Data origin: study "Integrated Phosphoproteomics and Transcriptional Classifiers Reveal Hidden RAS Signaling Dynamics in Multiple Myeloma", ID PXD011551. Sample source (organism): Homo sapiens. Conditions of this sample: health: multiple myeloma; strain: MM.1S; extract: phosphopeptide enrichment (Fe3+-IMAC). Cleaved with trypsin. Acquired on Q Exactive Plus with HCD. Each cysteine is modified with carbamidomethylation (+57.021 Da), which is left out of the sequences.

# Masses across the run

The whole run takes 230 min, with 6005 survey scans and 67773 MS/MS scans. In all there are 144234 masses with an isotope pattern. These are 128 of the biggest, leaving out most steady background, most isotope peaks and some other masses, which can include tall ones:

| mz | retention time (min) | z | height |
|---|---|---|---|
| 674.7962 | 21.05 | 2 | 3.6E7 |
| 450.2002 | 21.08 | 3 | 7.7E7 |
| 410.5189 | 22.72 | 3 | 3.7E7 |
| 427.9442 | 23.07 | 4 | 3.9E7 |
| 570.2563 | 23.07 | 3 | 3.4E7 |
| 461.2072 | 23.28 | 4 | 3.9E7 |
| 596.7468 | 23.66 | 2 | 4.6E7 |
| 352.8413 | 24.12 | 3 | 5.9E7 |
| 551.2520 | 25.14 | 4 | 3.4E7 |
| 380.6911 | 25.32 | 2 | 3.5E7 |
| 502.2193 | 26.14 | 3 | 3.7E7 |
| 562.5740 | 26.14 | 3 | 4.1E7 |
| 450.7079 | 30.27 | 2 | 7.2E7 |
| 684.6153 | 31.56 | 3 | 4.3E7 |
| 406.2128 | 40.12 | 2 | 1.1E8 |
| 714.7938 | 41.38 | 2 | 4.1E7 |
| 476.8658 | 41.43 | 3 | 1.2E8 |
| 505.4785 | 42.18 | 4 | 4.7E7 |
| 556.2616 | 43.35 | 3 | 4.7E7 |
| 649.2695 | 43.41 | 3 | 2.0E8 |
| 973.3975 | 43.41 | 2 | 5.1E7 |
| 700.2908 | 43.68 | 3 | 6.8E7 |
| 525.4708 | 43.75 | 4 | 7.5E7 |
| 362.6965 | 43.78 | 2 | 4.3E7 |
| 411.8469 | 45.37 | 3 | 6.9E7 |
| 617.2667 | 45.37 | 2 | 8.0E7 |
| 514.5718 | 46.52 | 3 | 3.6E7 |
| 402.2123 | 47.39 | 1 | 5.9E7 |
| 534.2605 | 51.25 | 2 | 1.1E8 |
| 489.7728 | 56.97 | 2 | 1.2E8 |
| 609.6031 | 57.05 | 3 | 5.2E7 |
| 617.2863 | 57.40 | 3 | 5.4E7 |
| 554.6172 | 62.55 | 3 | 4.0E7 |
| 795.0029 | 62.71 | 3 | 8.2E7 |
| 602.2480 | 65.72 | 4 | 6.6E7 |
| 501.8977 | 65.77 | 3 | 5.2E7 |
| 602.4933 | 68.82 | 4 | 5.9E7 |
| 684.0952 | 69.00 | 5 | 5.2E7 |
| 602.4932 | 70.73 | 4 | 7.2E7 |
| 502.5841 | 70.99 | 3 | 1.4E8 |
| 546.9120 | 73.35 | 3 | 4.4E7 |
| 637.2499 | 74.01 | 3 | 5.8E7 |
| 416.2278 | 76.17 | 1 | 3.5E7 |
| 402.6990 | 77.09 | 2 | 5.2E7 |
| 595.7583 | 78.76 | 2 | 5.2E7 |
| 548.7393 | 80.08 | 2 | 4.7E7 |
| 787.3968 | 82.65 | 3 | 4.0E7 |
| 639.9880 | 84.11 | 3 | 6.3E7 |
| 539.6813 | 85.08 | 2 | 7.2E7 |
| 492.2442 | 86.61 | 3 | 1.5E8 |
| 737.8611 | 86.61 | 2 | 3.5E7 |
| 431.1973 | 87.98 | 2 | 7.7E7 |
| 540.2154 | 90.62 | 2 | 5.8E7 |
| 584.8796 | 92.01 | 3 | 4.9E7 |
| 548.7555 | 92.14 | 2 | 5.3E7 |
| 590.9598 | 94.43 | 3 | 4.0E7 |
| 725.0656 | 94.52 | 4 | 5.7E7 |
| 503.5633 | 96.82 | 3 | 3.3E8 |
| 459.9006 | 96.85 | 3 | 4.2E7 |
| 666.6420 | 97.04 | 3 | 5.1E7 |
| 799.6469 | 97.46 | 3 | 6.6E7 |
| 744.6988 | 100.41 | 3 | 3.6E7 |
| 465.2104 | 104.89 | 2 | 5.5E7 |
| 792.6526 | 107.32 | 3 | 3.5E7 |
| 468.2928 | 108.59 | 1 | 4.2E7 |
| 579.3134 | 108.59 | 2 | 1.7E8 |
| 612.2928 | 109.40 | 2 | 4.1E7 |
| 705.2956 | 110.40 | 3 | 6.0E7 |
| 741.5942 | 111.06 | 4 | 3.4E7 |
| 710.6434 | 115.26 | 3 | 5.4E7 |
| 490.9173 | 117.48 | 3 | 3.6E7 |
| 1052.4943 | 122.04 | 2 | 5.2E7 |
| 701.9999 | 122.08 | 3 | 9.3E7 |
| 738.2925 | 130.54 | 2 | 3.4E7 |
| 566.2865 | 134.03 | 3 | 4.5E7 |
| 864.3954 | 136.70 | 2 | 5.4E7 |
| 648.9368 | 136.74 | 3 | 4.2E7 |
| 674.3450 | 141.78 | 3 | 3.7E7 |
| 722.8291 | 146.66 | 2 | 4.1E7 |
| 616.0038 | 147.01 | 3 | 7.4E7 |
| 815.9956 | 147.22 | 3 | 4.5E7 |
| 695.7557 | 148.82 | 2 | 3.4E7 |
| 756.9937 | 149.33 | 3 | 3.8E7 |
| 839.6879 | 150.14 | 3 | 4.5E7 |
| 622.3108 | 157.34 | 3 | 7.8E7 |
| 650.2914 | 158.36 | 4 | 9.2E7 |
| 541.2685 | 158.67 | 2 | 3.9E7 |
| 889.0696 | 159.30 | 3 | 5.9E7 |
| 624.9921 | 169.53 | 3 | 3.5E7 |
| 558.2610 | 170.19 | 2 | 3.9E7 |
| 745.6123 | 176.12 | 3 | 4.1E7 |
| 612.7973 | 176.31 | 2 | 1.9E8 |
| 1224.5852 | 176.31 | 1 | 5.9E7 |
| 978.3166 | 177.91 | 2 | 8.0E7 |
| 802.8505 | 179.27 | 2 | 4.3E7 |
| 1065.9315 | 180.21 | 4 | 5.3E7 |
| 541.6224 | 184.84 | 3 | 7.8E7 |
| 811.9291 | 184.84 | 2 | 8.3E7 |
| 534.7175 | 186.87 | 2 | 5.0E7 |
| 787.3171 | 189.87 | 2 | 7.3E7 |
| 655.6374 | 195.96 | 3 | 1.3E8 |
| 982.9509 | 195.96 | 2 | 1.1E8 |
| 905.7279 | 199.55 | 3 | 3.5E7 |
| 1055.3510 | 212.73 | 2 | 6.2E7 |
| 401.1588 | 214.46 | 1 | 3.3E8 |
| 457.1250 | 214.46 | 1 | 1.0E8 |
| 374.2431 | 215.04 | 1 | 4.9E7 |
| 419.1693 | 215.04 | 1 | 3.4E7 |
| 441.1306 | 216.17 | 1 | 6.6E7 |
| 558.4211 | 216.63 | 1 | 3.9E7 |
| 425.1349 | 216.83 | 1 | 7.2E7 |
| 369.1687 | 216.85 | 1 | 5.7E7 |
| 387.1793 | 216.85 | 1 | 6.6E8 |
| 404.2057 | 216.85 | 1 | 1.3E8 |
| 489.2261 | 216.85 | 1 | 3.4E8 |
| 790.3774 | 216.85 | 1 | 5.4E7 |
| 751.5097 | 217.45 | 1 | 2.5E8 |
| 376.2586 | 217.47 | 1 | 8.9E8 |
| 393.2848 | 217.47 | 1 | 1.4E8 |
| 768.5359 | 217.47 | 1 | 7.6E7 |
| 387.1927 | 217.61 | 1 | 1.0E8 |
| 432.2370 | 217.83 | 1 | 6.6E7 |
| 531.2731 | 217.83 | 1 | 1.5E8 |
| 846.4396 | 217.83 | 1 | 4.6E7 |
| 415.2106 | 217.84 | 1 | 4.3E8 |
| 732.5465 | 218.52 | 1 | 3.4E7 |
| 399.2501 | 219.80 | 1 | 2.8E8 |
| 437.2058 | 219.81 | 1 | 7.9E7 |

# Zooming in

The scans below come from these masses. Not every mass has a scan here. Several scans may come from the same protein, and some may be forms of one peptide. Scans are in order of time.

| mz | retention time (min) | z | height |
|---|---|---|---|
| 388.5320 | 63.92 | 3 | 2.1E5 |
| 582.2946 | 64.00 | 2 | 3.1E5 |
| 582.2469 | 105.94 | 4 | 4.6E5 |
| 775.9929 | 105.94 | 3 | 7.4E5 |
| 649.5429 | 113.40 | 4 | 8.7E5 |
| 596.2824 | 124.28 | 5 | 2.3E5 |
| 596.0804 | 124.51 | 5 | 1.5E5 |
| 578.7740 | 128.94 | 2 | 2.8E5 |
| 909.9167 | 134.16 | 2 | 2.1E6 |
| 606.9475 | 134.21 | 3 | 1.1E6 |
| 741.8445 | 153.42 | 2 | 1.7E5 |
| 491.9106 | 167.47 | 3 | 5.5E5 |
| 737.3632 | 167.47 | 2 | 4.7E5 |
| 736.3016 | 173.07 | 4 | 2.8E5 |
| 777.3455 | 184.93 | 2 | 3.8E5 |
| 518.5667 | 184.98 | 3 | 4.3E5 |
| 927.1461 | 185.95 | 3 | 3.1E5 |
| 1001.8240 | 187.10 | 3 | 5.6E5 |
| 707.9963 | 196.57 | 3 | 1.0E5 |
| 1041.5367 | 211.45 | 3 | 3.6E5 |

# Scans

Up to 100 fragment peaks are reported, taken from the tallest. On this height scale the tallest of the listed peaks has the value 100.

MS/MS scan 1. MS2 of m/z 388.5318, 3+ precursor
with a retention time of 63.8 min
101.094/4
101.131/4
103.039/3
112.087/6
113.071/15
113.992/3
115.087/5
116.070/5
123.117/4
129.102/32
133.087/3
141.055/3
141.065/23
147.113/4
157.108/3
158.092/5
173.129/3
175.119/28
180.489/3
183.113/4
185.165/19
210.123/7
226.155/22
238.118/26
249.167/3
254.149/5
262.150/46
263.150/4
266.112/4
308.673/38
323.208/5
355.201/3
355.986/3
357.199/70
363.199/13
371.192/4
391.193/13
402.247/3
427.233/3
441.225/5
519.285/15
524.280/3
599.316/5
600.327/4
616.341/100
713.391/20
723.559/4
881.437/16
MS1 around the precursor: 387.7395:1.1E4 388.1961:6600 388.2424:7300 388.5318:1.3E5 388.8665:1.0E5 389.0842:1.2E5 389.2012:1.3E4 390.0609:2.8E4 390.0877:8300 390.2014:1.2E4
What it could be:
1. VLS(ph)APPKESR [almost certain, 99%]
Fragment matches: R-17 immonium at 112.087 | y1-18 at 157.108 | y1-17 at 158.092 | y1 at 175.119 | a2 at 185.165 | int PK at 226.155 | y2 at 262.150 | y5^2 at 308.673 | int PPK at 323.208 | y6^2 at 357.199 | y3 at 391.193 | y8-98^2 at 427.233 | y4 at 519.285 | y5-17 at 599.316 | y5 at 616.341 | y6 at 713.391

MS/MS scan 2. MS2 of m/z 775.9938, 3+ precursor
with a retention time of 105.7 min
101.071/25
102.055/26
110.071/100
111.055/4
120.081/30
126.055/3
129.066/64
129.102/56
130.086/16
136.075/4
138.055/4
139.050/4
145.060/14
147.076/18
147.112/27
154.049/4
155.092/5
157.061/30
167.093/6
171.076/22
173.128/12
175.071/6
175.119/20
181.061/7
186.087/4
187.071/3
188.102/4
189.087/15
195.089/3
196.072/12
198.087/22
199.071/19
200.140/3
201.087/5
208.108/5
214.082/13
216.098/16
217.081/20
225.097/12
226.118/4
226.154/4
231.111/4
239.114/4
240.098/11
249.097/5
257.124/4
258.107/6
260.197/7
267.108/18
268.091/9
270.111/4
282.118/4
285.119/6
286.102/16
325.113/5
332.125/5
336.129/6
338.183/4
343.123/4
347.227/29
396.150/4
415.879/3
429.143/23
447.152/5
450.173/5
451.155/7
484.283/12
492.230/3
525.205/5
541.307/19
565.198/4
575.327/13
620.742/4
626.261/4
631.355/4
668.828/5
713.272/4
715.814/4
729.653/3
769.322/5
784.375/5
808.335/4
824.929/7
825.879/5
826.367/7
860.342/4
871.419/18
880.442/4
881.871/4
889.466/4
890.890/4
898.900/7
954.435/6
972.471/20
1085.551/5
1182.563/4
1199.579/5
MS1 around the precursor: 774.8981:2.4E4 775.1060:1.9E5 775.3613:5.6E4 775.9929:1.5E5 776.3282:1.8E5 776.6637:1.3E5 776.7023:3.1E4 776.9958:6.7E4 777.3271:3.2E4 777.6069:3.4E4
What it could be:
1. AGSSEFDS(ph)EHNLTSNEGHSLK [more likely than not, 80%]
2. AGSS(ph)EFDSEHNLTSNEGHSLK [less likely, 10%]
3. AGS(ph)SEFDSEHNLTSNEGHSLK [less likely, 5%]
Fragment matches (top candidate): a2 at 101.071 | E immonium at 102.055 | H immonium at 110.071 | b2-18 at 111.055 | F immonium at 120.081 | b2 at 129.066 | y1-18 at 129.102 | y1-17 at 130.086 | int GS at 145.060 | int SS-28 at 147.076 | y1 at 147.112 | int SS-18 at 157.061 | int TS-18 at 171.076 | int SS at 175.071 | int EG at 187.071 | a3 at 188.102 | int TS at 189.087 | b3-18 at 198.087 | int SE-18 at 199.071 | b3 at 216.098 | int SE at 217.081 | int HS at 225.097 | int EH-28 at 239.114 | int EH-18 at 249.097 | y2 at 260.197 | int EH at 267.108 | int GHS at 282.118 | b4-18 at 285.119 | int HSL at 338.183 | y3 at 347.227 | y4 at 484.283 | y5 at 541.307 | y12^2 at 668.828 | y14-17^2 at 808.335 | y8 at 871.419 | y16-98^2 at 898.900 | y9 at 972.471 | y10 at 1085.551 | y11-17 at 1182.563 | y11 at 1199.579

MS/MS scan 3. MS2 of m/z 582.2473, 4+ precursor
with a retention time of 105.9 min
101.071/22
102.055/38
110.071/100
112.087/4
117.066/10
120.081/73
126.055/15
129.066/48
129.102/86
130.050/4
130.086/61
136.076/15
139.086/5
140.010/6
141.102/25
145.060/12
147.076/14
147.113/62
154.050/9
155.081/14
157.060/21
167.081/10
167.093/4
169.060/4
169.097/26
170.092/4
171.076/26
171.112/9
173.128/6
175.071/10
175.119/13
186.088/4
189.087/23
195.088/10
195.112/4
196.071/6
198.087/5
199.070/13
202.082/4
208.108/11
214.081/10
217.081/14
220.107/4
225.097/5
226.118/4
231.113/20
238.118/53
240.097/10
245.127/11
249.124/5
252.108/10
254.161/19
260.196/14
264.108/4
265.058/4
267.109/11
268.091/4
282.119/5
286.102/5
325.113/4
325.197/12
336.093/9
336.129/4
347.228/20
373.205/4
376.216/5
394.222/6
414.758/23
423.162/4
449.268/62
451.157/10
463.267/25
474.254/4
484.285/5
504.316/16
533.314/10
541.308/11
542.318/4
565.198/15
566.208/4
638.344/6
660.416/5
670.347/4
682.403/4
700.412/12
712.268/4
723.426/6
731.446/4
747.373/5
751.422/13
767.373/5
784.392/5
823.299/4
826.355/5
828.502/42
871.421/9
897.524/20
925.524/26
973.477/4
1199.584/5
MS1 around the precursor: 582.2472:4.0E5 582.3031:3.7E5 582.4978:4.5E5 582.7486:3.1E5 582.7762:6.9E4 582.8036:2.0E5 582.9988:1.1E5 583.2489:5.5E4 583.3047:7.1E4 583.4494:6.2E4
What it could be:
1. AGSSEFDS(ph)EHNLTSNEGHSLK [about even, 40%]
2. AGSSEFDSEHNLT(ph)SNEGHSLK [less likely, 20%]
3. AGSS(ph)EFDSEHNLTSNEGHSLK [less likely, 20%]
4. AGS(ph)SEFDSEHNLTSNEGHSLK [less likely, 15%]
Fragment matches (top candidate): a2 at 101.071 | E immonium at 102.055 | H immonium at 110.071 | F immonium at 120.081 | b2 at 129.066 | y1-18 at 129.102 | y1-17 at 130.086 | y1 at 147.113 | b3-18 at 198.087 | y2 at 260.196 | int GHS-18 at 264.108 | int GHS at 282.119 | y3 at 347.228 | y4 at 484.285 | y5 at 541.308 | y6 at 670.347 | y7-17 at 767.373 | y7 at 784.392 | y8 at 871.421 | y11 at 1199.584

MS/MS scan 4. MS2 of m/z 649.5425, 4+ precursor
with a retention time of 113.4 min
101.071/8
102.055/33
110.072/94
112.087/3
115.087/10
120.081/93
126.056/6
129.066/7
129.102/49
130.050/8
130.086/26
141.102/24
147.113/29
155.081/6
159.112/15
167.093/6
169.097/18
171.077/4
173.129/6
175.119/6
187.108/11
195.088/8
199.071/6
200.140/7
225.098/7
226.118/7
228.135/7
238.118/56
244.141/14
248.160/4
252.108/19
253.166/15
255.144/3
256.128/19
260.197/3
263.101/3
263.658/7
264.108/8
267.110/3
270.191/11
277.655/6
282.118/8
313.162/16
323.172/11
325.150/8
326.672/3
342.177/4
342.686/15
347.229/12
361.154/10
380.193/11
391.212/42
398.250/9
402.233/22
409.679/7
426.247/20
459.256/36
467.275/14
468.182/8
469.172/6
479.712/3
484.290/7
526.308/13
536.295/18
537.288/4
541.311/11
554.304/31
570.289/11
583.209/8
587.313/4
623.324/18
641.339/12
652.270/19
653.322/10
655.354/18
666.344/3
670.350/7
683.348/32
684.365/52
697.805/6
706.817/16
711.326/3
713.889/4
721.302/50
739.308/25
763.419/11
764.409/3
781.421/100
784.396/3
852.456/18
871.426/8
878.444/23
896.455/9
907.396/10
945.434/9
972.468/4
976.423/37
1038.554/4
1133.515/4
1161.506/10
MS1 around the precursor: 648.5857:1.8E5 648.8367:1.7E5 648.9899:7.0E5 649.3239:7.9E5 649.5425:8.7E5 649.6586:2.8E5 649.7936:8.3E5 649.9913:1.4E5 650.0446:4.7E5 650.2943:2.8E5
What it could be:
1. LRAGS(ph)SEFDSEHNLTSNEGHSLK [about even, 60%]
2. LRAGSS(ph)EFDSEHNLTSNEGHSLK [about even, 40%]
Fragment matches (top candidate): E immonium at 102.055 | H immonium at 110.072 | R-17 immonium at 112.087 | F immonium at 120.081 | y1-18 at 129.102 | y1-17 at 130.086 | y1 at 147.113 | b2-17 at 253.166 | y2 at 260.197 | int GHS-18 at 264.108 | b2 at 270.191 | b6-98^2 at 277.655 | int GHS at 282.118 | y6-18^2 at 326.672 | b7-98^2 at 342.177 | y3 at 347.229 | b4 at 398.250 | b5-98 at 467.275 | int SEHN at 468.182 | y4 at 484.290 | y5 at 541.311 | b6-98 at 554.304 | y6-17 at 653.322 | y6 at 670.350 | b7-98 at 683.348 | b13-98^2 at 706.817 | y7 at 784.396 | y8 at 871.426 | b9-98 at 945.434 | y9 at 972.468 | b11-98 at 1161.506

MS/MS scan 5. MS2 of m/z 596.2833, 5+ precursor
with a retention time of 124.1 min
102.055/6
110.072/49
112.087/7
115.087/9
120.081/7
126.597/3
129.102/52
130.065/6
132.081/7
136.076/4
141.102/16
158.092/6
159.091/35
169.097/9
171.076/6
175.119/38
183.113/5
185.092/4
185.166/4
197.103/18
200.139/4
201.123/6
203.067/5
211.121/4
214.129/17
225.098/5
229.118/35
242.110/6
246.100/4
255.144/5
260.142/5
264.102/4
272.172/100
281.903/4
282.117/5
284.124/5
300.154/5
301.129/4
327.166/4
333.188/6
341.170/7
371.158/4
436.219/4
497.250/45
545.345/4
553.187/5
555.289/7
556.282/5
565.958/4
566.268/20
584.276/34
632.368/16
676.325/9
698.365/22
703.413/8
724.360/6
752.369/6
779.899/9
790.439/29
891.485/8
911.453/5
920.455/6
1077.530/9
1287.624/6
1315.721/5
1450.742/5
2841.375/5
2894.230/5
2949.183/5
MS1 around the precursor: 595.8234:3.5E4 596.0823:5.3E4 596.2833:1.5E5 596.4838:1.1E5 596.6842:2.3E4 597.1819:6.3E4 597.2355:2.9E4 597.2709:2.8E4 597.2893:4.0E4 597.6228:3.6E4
What it could be:
1. GRPADSPATWGSHYGS(ph)KSTERLPGEPR with an M+1 precursor [about even, 50%]
2. GRPADSPATWGSHYGSKS(ph)TERLPGEPR with an M+1 precursor [less likely, 30%]
3. GRPADSPATWGSHYGSKST(ph)ERLPGEPR with an M+1 precursor [less likely, 10%]
Fragment matches (top candidate): E immonium at 102.055 | H immonium at 110.072 | R-17 immonium at 112.087 | Y immonium at 136.076 | int PA-28 at 141.102 | y1-17 at 158.092 | W immonium at 159.091 | int PA at 169.097 | y1 at 175.119 | int SP at 185.092 | b2-17 at 197.103 | int DS at 203.067 | b2 at 214.129 | int SH at 225.098 | y2-17 at 255.144 | y2 at 272.172 | int GSH at 282.117 | int PAD at 284.124 | int HY at 301.129 | b7^2 at 341.170 | int PADS at 371.158 | b5 at 497.250 | y5 at 555.289 | a6 at 556.282 | b6-18 at 566.268 | b6 at 584.276 | y13-98^2 at 698.365 | b8 at 752.369 | y14-98^2 at 779.899 | y17-98^2 at 920.455

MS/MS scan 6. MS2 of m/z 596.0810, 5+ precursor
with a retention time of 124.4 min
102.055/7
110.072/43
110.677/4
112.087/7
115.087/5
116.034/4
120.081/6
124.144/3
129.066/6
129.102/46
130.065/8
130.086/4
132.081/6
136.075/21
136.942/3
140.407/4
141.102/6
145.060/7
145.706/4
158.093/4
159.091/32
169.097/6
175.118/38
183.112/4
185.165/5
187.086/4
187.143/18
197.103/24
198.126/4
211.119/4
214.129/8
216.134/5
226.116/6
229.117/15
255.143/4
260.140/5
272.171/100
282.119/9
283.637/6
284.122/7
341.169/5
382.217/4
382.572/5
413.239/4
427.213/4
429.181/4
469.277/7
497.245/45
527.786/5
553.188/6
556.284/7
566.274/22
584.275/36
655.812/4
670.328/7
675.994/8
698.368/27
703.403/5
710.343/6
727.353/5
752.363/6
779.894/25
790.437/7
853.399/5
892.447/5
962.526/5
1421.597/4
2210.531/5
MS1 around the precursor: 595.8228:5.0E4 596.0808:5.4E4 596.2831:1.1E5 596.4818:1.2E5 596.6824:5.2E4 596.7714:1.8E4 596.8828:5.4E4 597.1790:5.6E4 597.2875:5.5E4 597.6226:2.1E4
What it could be:
1. GRPADSPATWGSHYGS(ph)KSTERLPGEPR [about even, 55%]
2. GRPADSPATWGSHYGSKS(ph)TERLPGEPR [less likely, 30%]
Fragment matches (top candidate): E immonium at 102.055 | H immonium at 110.072 | R-17 immonium at 112.087 | Y immonium at 136.075 | int PA-28 at 141.102 | int GS at 145.060 | y1-17 at 158.093 | W immonium at 159.091 | int PA at 169.097 | y1 at 175.118 | b2-17 at 197.103 | b2 at 214.129 | int KS at 216.134 | y2-17 at 255.143 | y2 at 272.171 | int GSH at 282.119 | b6-18^2 at 283.637 | int PAD at 284.122 | b7^2 at 341.169 | b4 at 382.217 | b9^2 at 427.213 | b5 at 497.245 | y9^2 at 527.786 | a6 at 556.284 | b6-18 at 566.274 | b6 at 584.275 | y13-98^2 at 698.368 | y12-17^2 at 710.343 | b8 at 752.363 | y14-98^2 at 779.894

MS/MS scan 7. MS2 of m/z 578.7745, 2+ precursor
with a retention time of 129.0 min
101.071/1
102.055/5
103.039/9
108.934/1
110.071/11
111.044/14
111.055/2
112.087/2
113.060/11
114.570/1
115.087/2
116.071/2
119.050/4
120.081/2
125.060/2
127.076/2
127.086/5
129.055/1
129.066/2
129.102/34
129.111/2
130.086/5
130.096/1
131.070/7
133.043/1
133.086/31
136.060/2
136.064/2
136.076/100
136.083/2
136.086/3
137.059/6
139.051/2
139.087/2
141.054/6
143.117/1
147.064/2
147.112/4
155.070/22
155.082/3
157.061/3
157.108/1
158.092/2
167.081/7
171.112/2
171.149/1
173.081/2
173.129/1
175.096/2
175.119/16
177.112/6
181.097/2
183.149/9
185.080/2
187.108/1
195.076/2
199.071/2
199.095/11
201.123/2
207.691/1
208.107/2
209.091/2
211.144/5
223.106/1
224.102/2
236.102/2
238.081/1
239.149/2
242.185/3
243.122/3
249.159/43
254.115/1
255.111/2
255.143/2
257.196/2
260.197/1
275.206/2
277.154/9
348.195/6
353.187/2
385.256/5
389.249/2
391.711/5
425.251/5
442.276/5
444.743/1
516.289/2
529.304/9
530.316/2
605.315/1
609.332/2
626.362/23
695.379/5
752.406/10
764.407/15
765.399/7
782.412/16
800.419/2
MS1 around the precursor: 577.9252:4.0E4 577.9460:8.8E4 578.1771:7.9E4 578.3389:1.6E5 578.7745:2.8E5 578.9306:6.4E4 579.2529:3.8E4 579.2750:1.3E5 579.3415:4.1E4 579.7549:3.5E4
What it could be:
1. YLSS(ph)PSGPLR [almost certain, 98%]
Fragment matches: R-17 immonium at 112.087 | int GP-28 at 127.086 | Y immonium at 136.076 | int GP at 155.082 | y1-18 at 157.108 | y1-17 at 158.092 | int LS-28 at 173.129 | y1 at 175.119 | int PL-28 at 183.149 | int LS at 201.123 | int PL at 211.144 | a2 at 249.159 | b2 at 277.154 | y7-98^2 at 348.195 | y3 at 385.256 | y8-98^2 at 391.711 | y4-17 at 425.251 | y4 at 442.276 | y5 at 529.304 | y6-17 at 609.332 | y6 at 626.362 | y7-98 at 695.379 | y8-98 at 782.412

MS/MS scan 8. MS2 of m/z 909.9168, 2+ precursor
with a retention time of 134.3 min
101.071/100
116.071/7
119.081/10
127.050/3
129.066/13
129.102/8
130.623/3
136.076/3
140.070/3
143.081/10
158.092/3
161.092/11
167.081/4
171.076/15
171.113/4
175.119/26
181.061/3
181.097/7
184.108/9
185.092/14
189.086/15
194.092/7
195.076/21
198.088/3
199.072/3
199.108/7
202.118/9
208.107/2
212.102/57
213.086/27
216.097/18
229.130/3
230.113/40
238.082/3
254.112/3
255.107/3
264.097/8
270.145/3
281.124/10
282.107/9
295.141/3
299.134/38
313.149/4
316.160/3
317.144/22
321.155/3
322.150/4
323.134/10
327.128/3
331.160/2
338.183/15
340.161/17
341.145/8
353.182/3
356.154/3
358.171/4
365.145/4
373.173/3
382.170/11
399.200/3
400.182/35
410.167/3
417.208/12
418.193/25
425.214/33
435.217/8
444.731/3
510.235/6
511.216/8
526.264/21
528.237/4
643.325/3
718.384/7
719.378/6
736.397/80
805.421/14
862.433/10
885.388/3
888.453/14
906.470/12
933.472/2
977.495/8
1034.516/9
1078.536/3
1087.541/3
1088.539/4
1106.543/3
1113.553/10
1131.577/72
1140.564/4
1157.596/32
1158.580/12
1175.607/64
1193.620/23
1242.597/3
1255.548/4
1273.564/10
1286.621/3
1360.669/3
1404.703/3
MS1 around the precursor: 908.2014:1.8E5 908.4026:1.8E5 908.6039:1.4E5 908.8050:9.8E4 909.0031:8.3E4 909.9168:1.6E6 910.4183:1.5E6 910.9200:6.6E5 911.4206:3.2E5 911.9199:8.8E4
What it could be:
1. TSQTQPTATS(ph)PLTSYR [almost certain, 99%]
Fragment matches: Q immonium at 101.071 | Y immonium at 136.076 | y1-17 at 158.092 | a2 at 161.092 | b2-18 at 171.076 | y1 at 175.119 | b2 at 189.086 | int PTA at 270.145 | b3-18 at 299.134 | b3 at 317.144 | y2-17 at 321.155 | y2 at 338.183 | int QTQ-18 at 340.161 | int QTQ at 358.171 | b4-18 at 400.182 | b4 at 418.193 | y3 at 425.214 | y4 at 526.264 | b5-18 at 528.237 | y6-18 at 718.384 | y6-17 at 719.378 | y6 at 736.397 | y7-98 at 805.421 | y7-18 at 885.388 | y8-98 at 906.470 | y9-98 at 977.495 | y10-98 at 1078.536 | y11-98 at 1175.607 | y11 at 1273.564 | y13-98 at 1404.703

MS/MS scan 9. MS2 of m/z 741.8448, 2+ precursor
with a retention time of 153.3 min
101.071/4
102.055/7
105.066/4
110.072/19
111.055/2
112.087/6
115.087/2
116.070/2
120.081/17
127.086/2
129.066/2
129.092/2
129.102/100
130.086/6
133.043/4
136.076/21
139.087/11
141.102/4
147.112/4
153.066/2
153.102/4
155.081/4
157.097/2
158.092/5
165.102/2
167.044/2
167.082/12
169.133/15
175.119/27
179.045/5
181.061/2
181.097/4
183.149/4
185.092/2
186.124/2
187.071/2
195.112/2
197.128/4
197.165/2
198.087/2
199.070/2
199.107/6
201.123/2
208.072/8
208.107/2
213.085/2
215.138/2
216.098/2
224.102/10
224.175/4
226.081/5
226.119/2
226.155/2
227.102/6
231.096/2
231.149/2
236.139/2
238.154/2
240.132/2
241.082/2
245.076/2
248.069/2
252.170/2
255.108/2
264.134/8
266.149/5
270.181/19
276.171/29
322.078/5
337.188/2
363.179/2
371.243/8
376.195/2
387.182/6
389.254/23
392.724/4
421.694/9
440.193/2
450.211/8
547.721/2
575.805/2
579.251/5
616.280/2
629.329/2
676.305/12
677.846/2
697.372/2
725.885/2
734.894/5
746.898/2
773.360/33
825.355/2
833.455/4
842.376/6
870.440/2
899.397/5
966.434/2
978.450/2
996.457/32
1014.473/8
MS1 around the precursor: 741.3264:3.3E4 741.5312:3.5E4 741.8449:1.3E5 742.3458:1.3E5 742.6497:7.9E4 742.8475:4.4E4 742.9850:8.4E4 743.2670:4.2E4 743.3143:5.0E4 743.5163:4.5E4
What it could be:
1. FKIPGS(ph)PPESMGR [almost certain, 99%]
Fragment matches: E immonium at 102.055 | R-17 immonium at 112.087 | F immonium at 120.081 | y1-17 at 158.092 | y1 at 175.119 | b2 at 276.171 | int PGS(ph) at 322.078 | y3 at 363.179 | b3-18 at 371.243 | y7^2 at 387.182 | b3 at 389.254 | y8-98^2 at 421.694 | y4 at 450.211 | y10^2 at 547.721 | y5 at 579.251 | y6 at 676.305 | y7 at 773.360 | y8-98 at 842.376 | y9-98 at 899.397 | y10-98 at 996.457

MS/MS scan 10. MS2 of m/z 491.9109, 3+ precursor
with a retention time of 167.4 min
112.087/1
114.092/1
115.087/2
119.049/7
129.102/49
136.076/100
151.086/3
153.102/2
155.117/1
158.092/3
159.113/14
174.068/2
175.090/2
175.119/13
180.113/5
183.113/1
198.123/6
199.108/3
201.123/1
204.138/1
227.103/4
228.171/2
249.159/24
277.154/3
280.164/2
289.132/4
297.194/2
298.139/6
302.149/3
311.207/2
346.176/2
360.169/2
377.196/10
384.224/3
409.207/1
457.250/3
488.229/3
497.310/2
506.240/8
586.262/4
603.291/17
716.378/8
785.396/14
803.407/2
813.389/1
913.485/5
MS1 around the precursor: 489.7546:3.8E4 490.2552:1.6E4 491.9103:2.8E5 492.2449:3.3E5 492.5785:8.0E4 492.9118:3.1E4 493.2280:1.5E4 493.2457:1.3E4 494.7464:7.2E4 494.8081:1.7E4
What it could be:
1. YLSVKS(ph)LPEAMR [highly likely, 95%]
Fragment matches: R-17 immonium at 112.087 | Y immonium at 136.076 | y1-17 at 158.092 | y1 at 175.119 | int LS-18 at 183.113 | int PE-28 at 199.108 | int LS at 201.123 | int PE at 227.103 | int VK at 228.171 | a2 at 249.159 | b2 at 277.154 | y2-17 at 289.132 | int PEA at 298.139 | y5^2 at 302.149 | b3-18 at 346.176 | y3-17 at 360.169 | y3 at 377.196 | y8-98^2 at 457.250 | y4-18 at 488.229 | y4 at 506.240 | y5-17 at 586.262 | y5 at 603.291 | y6 at 716.378 | y7-98 at 785.396 | y8-98 at 913.485

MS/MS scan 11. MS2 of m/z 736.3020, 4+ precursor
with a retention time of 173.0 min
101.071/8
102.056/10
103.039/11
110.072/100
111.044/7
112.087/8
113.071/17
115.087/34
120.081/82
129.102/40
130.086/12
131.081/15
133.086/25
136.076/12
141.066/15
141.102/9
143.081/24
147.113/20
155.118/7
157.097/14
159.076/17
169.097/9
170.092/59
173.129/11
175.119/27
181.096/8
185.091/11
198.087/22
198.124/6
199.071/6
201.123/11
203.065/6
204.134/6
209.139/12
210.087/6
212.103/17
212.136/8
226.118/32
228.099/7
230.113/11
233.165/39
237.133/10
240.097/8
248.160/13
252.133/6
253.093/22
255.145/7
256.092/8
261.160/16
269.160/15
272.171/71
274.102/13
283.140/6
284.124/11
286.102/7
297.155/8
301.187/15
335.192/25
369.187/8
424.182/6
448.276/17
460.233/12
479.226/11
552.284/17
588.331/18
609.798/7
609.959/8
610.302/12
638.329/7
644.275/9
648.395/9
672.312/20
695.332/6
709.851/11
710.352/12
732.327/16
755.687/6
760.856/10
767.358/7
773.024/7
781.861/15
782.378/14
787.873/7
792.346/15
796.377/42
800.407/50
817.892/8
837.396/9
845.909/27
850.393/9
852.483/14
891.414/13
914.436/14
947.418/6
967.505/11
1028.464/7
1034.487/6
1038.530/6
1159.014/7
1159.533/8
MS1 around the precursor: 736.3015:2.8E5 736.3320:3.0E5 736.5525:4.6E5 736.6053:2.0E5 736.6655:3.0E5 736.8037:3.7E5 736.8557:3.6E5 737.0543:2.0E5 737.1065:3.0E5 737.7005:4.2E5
What it could be:
1. VGS(ph)AS(ph)S(ph)EGSIHVAMGNFRDPDRMPGK [less likely, 35%]
2. VGS(ph)ASS(ph)EGS(ph)IHVAMGNFRDPDRMPGK [less likely, 25%]
3. VGS(ph)AS(ph)SEGS(ph)IHVAMGNFRDPDRMPGK [less likely, 25%]
4. VGSAS(ph)S(ph)EGS(ph)IHVAMGNFRDPDRMPGK [less likely, 10%]
Fragment matches (top candidate): E immonium at 102.056 | H immonium at 110.072 | R-17 immonium at 112.087 | F immonium at 120.081 | a2 at 129.102 | y1-17 at 130.086 | y1 at 147.113 | b2 at 157.097 | y2 at 204.134 | b3-98 at 226.118 | int EGS-18 at 256.092 | int EGS at 274.102 | b4-98 at 297.155 | y3 at 301.187 | int RDP at 369.187 | y5 at 588.331 | y10^2 at 609.798 | y16^3 at 609.959 | y12^2 at 695.332 | y13^2 at 760.856 | y14^2 at 796.377 | y7 at 800.407 | y15-17^2 at 837.396 | y15^2 at 845.909 | y16^2 at 914.436 | y19-17^2 at 1034.487

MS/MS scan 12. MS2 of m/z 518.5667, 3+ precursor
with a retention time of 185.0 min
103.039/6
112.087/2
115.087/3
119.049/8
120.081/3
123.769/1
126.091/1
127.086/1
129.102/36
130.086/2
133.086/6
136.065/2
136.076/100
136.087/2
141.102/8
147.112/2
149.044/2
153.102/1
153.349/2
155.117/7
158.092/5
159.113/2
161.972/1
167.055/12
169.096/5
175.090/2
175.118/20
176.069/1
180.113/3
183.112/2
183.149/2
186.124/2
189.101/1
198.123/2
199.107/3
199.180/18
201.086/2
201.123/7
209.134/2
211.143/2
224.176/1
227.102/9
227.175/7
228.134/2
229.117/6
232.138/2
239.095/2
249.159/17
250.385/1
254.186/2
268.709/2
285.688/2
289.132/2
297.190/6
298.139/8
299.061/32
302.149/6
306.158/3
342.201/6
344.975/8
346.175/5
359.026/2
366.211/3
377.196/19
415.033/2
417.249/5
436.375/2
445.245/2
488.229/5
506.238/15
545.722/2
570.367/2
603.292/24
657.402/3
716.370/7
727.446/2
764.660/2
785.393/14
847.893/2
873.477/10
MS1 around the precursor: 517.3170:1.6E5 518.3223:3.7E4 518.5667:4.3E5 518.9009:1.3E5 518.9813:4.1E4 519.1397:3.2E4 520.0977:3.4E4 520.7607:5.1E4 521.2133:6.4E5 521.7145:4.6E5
Compared with scan 10, the neutral mass is about 79.97 Da heavier. Recurring here: scan 10's y1, y3, y4, y5, y5^2 and y6.
What it could be:
1. YLS(ph)VKS(ph)LPEAMR [almost certain, 99%]
Fragment matches: R-17 immonium at 112.087 | Y immonium at 136.076 | y1-17 at 158.092 | y1 at 175.118 | int LP-28 at 183.149 | y3^2 at 189.101 | int PE-28 at 199.107 | int EA at 201.086 | int LP at 211.143 | int PE at 227.102 | a2 at 249.159 | y2-17 at 289.132 | int PEA at 298.139 | y5^2 at 302.149 | y2 at 306.158 | b3-98 at 346.175 | y3 at 377.196 | b4-98 at 445.245 | y4-18 at 488.229 | y4 at 506.238 | y5 at 603.292 | y6 at 716.370 | y7-98 at 785.393

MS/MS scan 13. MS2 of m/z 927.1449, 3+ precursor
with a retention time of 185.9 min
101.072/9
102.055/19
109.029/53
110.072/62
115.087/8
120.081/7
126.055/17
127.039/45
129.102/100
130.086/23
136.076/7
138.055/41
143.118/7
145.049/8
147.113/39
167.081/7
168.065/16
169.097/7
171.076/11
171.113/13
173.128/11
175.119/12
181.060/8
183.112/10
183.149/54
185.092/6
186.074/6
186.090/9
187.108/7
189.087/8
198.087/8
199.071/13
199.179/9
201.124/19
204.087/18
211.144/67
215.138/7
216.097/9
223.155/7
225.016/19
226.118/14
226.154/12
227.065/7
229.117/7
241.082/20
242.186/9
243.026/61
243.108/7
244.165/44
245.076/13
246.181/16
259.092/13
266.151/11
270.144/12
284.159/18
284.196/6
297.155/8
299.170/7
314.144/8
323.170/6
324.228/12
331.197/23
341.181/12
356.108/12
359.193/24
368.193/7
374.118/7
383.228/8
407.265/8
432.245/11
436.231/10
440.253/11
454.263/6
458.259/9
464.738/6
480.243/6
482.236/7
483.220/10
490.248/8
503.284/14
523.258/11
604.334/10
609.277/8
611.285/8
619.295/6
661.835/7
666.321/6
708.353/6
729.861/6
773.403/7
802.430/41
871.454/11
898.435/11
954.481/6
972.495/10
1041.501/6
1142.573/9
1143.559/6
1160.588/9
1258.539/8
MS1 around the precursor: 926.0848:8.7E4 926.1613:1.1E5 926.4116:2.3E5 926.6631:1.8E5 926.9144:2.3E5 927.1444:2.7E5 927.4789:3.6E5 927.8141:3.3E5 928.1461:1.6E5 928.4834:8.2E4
What it could be:
1. ISTVAVQSVNAGAPLITSTS(ph)PTTATSPK [more likely than not, 75%]
2. ISTVAVQSVNAGAPLIT(ph)STSPTTATSPK [less likely, 5%]
Fragment matches (top candidate): Q immonium at 101.072 | y1-18 at 129.102 | y1-17 at 130.086 | y1 at 147.113 | a2 at 173.128 | b2-18 at 183.112 | b2 at 201.124 | int GAP at 226.118 | y2-18 at 226.154 | int NAG at 243.108 | y2 at 244.165 | b3-18 at 284.159 | int AGAP at 297.155 | int AVQ at 299.170 | int NAGA at 314.144 | int PLI at 324.228 | y3 at 331.197 | int STVA at 359.193 | b4-18 at 383.228 | y4 at 432.245 | y9-98^2 at 436.231 | b5-18 at 454.263 | y5 at 503.284 | y6 at 604.334 | y8 at 802.430 | y9-98 at 871.454 | y10-98 at 972.495 | y12-98 at 1160.588

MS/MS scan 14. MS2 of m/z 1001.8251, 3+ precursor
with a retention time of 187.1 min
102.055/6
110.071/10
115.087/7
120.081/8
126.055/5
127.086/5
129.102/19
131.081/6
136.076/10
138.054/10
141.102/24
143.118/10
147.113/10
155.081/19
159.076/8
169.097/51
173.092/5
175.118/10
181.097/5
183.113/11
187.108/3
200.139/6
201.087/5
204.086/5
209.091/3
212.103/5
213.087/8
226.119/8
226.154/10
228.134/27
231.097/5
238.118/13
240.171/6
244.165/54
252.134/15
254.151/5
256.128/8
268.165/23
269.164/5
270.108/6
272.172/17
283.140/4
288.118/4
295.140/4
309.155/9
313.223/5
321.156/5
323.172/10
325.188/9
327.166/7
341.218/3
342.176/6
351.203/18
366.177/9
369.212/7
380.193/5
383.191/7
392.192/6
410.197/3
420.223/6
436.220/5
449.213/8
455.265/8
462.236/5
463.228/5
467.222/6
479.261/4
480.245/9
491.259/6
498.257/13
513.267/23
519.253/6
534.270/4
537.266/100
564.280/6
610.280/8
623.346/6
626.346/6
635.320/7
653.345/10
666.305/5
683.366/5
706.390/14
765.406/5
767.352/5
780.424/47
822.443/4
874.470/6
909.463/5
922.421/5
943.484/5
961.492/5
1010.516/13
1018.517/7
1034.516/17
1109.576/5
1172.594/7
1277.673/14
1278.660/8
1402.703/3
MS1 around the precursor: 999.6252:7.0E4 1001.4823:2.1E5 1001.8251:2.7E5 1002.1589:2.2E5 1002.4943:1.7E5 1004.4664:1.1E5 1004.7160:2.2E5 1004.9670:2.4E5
What it could be:
1. AGVLGGPAT(ph)PASGPGPASAEPAVTEPGLGPDPK with an M+1 precursor [more likely than not, 75%]
2. AGVLGGPATPAS(ph)GPGPASAEPAVTEPGLGPDPK with an M+1 precursor [less likely, 15%]
3. AGVLGGPATPASGPGPAS(ph)AEPAVTEPGLGPDPK with an M+1 precursor [less likely, 10%]
Fragment matches (top candidate): E immonium at 102.055 | y1-18 at 129.102 | y1 at 147.113 | a3 at 200.139 | int GGP at 212.103 | int GPA at 226.119 | y2-18 at 226.154 | b3 at 228.134 | int PAS-18 at 238.118 | y2 at 244.165 | int PGP at 252.134 | int PAS at 256.128 | int PAV at 268.165 | int GPD at 270.108 | int GGPA at 283.140 | int SAE at 288.118 | int GPGP at 309.155 | a4 at 313.223 | int PGPA at 323.172 | int LGGP at 325.188 | int PASA at 327.166 | b4 at 341.218 | int PAVT at 369.212 | int LGPD at 383.191 | b6 at 455.265 | int PASGPG at 467.222 | int PAVTE at 498.257 | y5 at 513.267 | int PGLGPD at 537.266 | b8 at 623.346 | y6 at 626.346 | y7 at 683.366 | b9-98 at 706.390 | y8 at 780.424 | b11-98 at 874.470 | y9 at 909.463 | b12-98 at 961.492 | y10 at 1010.516 | b13-98 at 1018.517 | y11 at 1109.576 | b15-98 at 1172.594 | y13 at 1277.673

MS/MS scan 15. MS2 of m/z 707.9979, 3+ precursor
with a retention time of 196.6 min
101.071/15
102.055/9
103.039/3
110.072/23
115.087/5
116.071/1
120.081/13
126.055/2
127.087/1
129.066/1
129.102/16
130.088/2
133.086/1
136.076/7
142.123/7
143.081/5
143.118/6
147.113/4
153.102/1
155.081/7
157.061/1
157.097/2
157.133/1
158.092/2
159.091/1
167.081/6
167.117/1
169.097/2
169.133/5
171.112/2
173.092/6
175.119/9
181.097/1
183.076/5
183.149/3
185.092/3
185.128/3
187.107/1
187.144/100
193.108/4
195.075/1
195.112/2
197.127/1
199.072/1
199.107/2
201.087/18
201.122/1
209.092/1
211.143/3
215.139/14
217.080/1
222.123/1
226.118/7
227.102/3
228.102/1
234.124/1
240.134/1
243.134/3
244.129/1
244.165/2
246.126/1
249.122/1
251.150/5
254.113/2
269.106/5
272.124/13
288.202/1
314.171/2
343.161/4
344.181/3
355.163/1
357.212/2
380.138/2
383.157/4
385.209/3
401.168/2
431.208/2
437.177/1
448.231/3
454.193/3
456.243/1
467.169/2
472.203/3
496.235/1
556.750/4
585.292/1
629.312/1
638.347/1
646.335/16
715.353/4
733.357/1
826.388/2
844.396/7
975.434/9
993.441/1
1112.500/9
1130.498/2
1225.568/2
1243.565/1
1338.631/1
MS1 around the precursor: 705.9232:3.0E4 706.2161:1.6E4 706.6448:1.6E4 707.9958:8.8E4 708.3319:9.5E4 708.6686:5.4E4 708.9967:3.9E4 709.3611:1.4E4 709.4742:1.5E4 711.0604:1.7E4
What it could be:
1. TIEAAEALLHMES(ph)PTCLR [almost certain, 99%]
Fragment matches: E immonium at 102.055 | H immonium at 110.072 | int AA-28 at 115.087 | int AA at 143.081 | int AL-28 at 157.133 | y1-17 at 158.092 | int PT-28 at 171.112 | int EA-28 at 173.092 | y1 at 175.119 | int PT-18 at 181.097 | int EA-18 at 183.076 | int AL at 185.128 | a2 at 187.144 | b2-18 at 197.127 | int PT at 199.107 | int EA at 201.087 | b2 at 215.139 | int IE at 243.134 | int LH at 251.150 | int EAA-18 at 254.113 | int HM at 269.106 | int EAA at 272.124 | y2 at 288.202 | int IEA at 314.171 | int AAEA at 343.161 | b3 at 344.181 | int IEAA at 385.209 | int EAAE at 401.168 | y3-17 at 431.208 | y3 at 448.231 | y9-98^2 at 556.750 | y5-17 at 629.312 | y5 at 646.335 | y6-98 at 715.353 | y7-98 at 844.396 | y8-98 at 975.434 | y9-98 at 1112.500

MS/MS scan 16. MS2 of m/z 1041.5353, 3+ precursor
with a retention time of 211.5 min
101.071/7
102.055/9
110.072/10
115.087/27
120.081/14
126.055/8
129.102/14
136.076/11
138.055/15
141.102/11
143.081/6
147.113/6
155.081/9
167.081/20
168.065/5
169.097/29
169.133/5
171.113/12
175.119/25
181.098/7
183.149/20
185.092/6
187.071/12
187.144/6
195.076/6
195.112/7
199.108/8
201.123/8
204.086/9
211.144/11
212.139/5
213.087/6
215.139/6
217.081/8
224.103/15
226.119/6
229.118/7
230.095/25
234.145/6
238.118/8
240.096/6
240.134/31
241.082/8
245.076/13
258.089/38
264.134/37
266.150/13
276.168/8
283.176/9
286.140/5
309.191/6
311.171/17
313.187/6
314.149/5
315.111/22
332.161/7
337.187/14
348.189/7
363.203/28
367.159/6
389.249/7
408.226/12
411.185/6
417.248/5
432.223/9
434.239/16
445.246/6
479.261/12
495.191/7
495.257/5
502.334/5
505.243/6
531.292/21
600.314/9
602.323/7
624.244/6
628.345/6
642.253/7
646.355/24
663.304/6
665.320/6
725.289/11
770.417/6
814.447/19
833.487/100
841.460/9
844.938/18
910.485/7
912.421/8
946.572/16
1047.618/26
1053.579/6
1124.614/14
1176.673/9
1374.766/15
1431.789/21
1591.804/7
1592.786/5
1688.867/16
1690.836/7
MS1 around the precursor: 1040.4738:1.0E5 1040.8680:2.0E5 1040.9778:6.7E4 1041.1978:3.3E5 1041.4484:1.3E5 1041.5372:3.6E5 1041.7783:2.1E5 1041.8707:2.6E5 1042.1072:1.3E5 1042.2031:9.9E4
What it could be:
1. TIS(ph)PPPAPAPAAAPLPCGPTETIPSFLLTR with an M+2 precursor [highly likely, 95%]
Fragment matches: E immonium at 102.055 | F immonium at 120.081 | y1 at 175.119 | a2 at 187.144 | b2 at 215.139 | int APA at 240.134 | int PPA at 266.150 | y2 at 276.168 | int APAA at 311.171 | int PSF-18 at 314.149 | int PCG at 315.111 | int PSF at 332.161 | int PAPA at 337.187 | int SFL at 348.189 | int PPPA at 363.203 | y3 at 389.249 | int PAPAA at 408.226 | y7^2 at 417.248 | int PPAPA at 434.239 | int IPSF at 445.246 | int PAPAAA at 479.261 | y4 at 502.334 | int PPPAPA at 531.292 | int PCGPTE at 642.253 | b7-98 at 646.355 | b9-98 at 814.447 | y7 at 833.487 | y15^2 at 844.938 | b9 at 912.421 | y8 at 946.572 | y9 at 1047.618 | b12-98 at 1053.579 | b13-98 at 1124.614 | y10 at 1176.673 | y12 at 1374.766 | y13 at 1431.789 | y14 at 1591.804 | y15 at 1688.867

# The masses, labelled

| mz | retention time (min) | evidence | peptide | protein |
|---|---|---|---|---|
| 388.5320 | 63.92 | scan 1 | VLS(ph)APPKESR | RASAL3 |
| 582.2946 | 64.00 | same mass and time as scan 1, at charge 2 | VLS(ph)APPKESR | RASAL3 |
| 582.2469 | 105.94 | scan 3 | AGSSEFDS(ph)EHNLTSNEGHSLK (site uncertain) | RASAL3 |
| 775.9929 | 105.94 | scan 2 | AGSSEFDS(ph)EHNLTSNEGHSLK (site uncertain) | RASAL3 |
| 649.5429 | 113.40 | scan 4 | LRAGS(ph)SEFDSEHNLTSNEGHSLK (site uncertain) | RASAL3 |
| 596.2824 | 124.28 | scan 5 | GRPADSPATWGSHYGS(ph)KSTERLPGEPR with an M+1 precursor (site uncertain) | AKNA |
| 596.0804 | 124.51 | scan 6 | GRPADSPATWGSHYGS(ph)KSTERLPGEPR (site uncertain) | AKNA |
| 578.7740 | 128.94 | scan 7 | YLSS(ph)PSGPLR | AKNA |
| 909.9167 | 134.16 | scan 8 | TSQTQPTATS(ph)PLTSYR | RASAL3 |
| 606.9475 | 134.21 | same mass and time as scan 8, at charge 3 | TSQTQPTATS(ph)PLTSYR | RASAL3 |
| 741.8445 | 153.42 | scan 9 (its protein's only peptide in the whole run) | FKIPGS(ph)PPESMGR | GDI2 (rests on one peptide) |
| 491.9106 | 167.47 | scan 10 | YLSVKS(ph)LPEAMR | AKNA |
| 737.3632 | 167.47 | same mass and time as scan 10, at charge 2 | YLSVKS(ph)LPEAMR | AKNA |
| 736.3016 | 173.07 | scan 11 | VGS(ph)AS(ph)S(ph)EGSIHVAMGNFRDPDRMPGK (site uncertain) | RASAL3 |
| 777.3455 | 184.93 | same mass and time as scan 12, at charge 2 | YLS(ph)VKS(ph)LPEAMR | AKNA |
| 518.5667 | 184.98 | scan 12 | YLS(ph)VKS(ph)LPEAMR | AKNA |
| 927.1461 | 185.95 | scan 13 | ISTVAVQSVNAGAPLITSTS(ph)PTTATSPK (uncertain) | ELF2, if the peptide is right |
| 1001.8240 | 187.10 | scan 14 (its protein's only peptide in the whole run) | AGVLGGPAT(ph)PASGPGPASAEPAVTEPGLGPDPK with an M+1 precursor (site uncertain) | DMAP1 (rests on one peptide) |
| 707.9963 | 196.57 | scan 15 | TIEAAEALLHMES(ph)PTCLR | ELF2 |
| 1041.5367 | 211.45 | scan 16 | TIS(ph)PPPAPAPAAAPLPCGPTETIPSFLLTR with an M+2 precursor | AKNA |

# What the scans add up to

- Scans 1, 2, 3, 4, 8 and 11: 5 peptides of RAS protein activator like-3 (RASAL3, Q86YV0). These scans cover residues 9-24, 70-79, 162-187 and 940-962 of its 1011 residues.
- Scans 5, 6, 7, 10, 12 and 16: 4 peptides of Microtubule organization protein AKNA (AKNA, Q7Z591). These scans cover residues 765-776, 994-1003, 1041-1070 and 1118-1144 of its 1439 residues.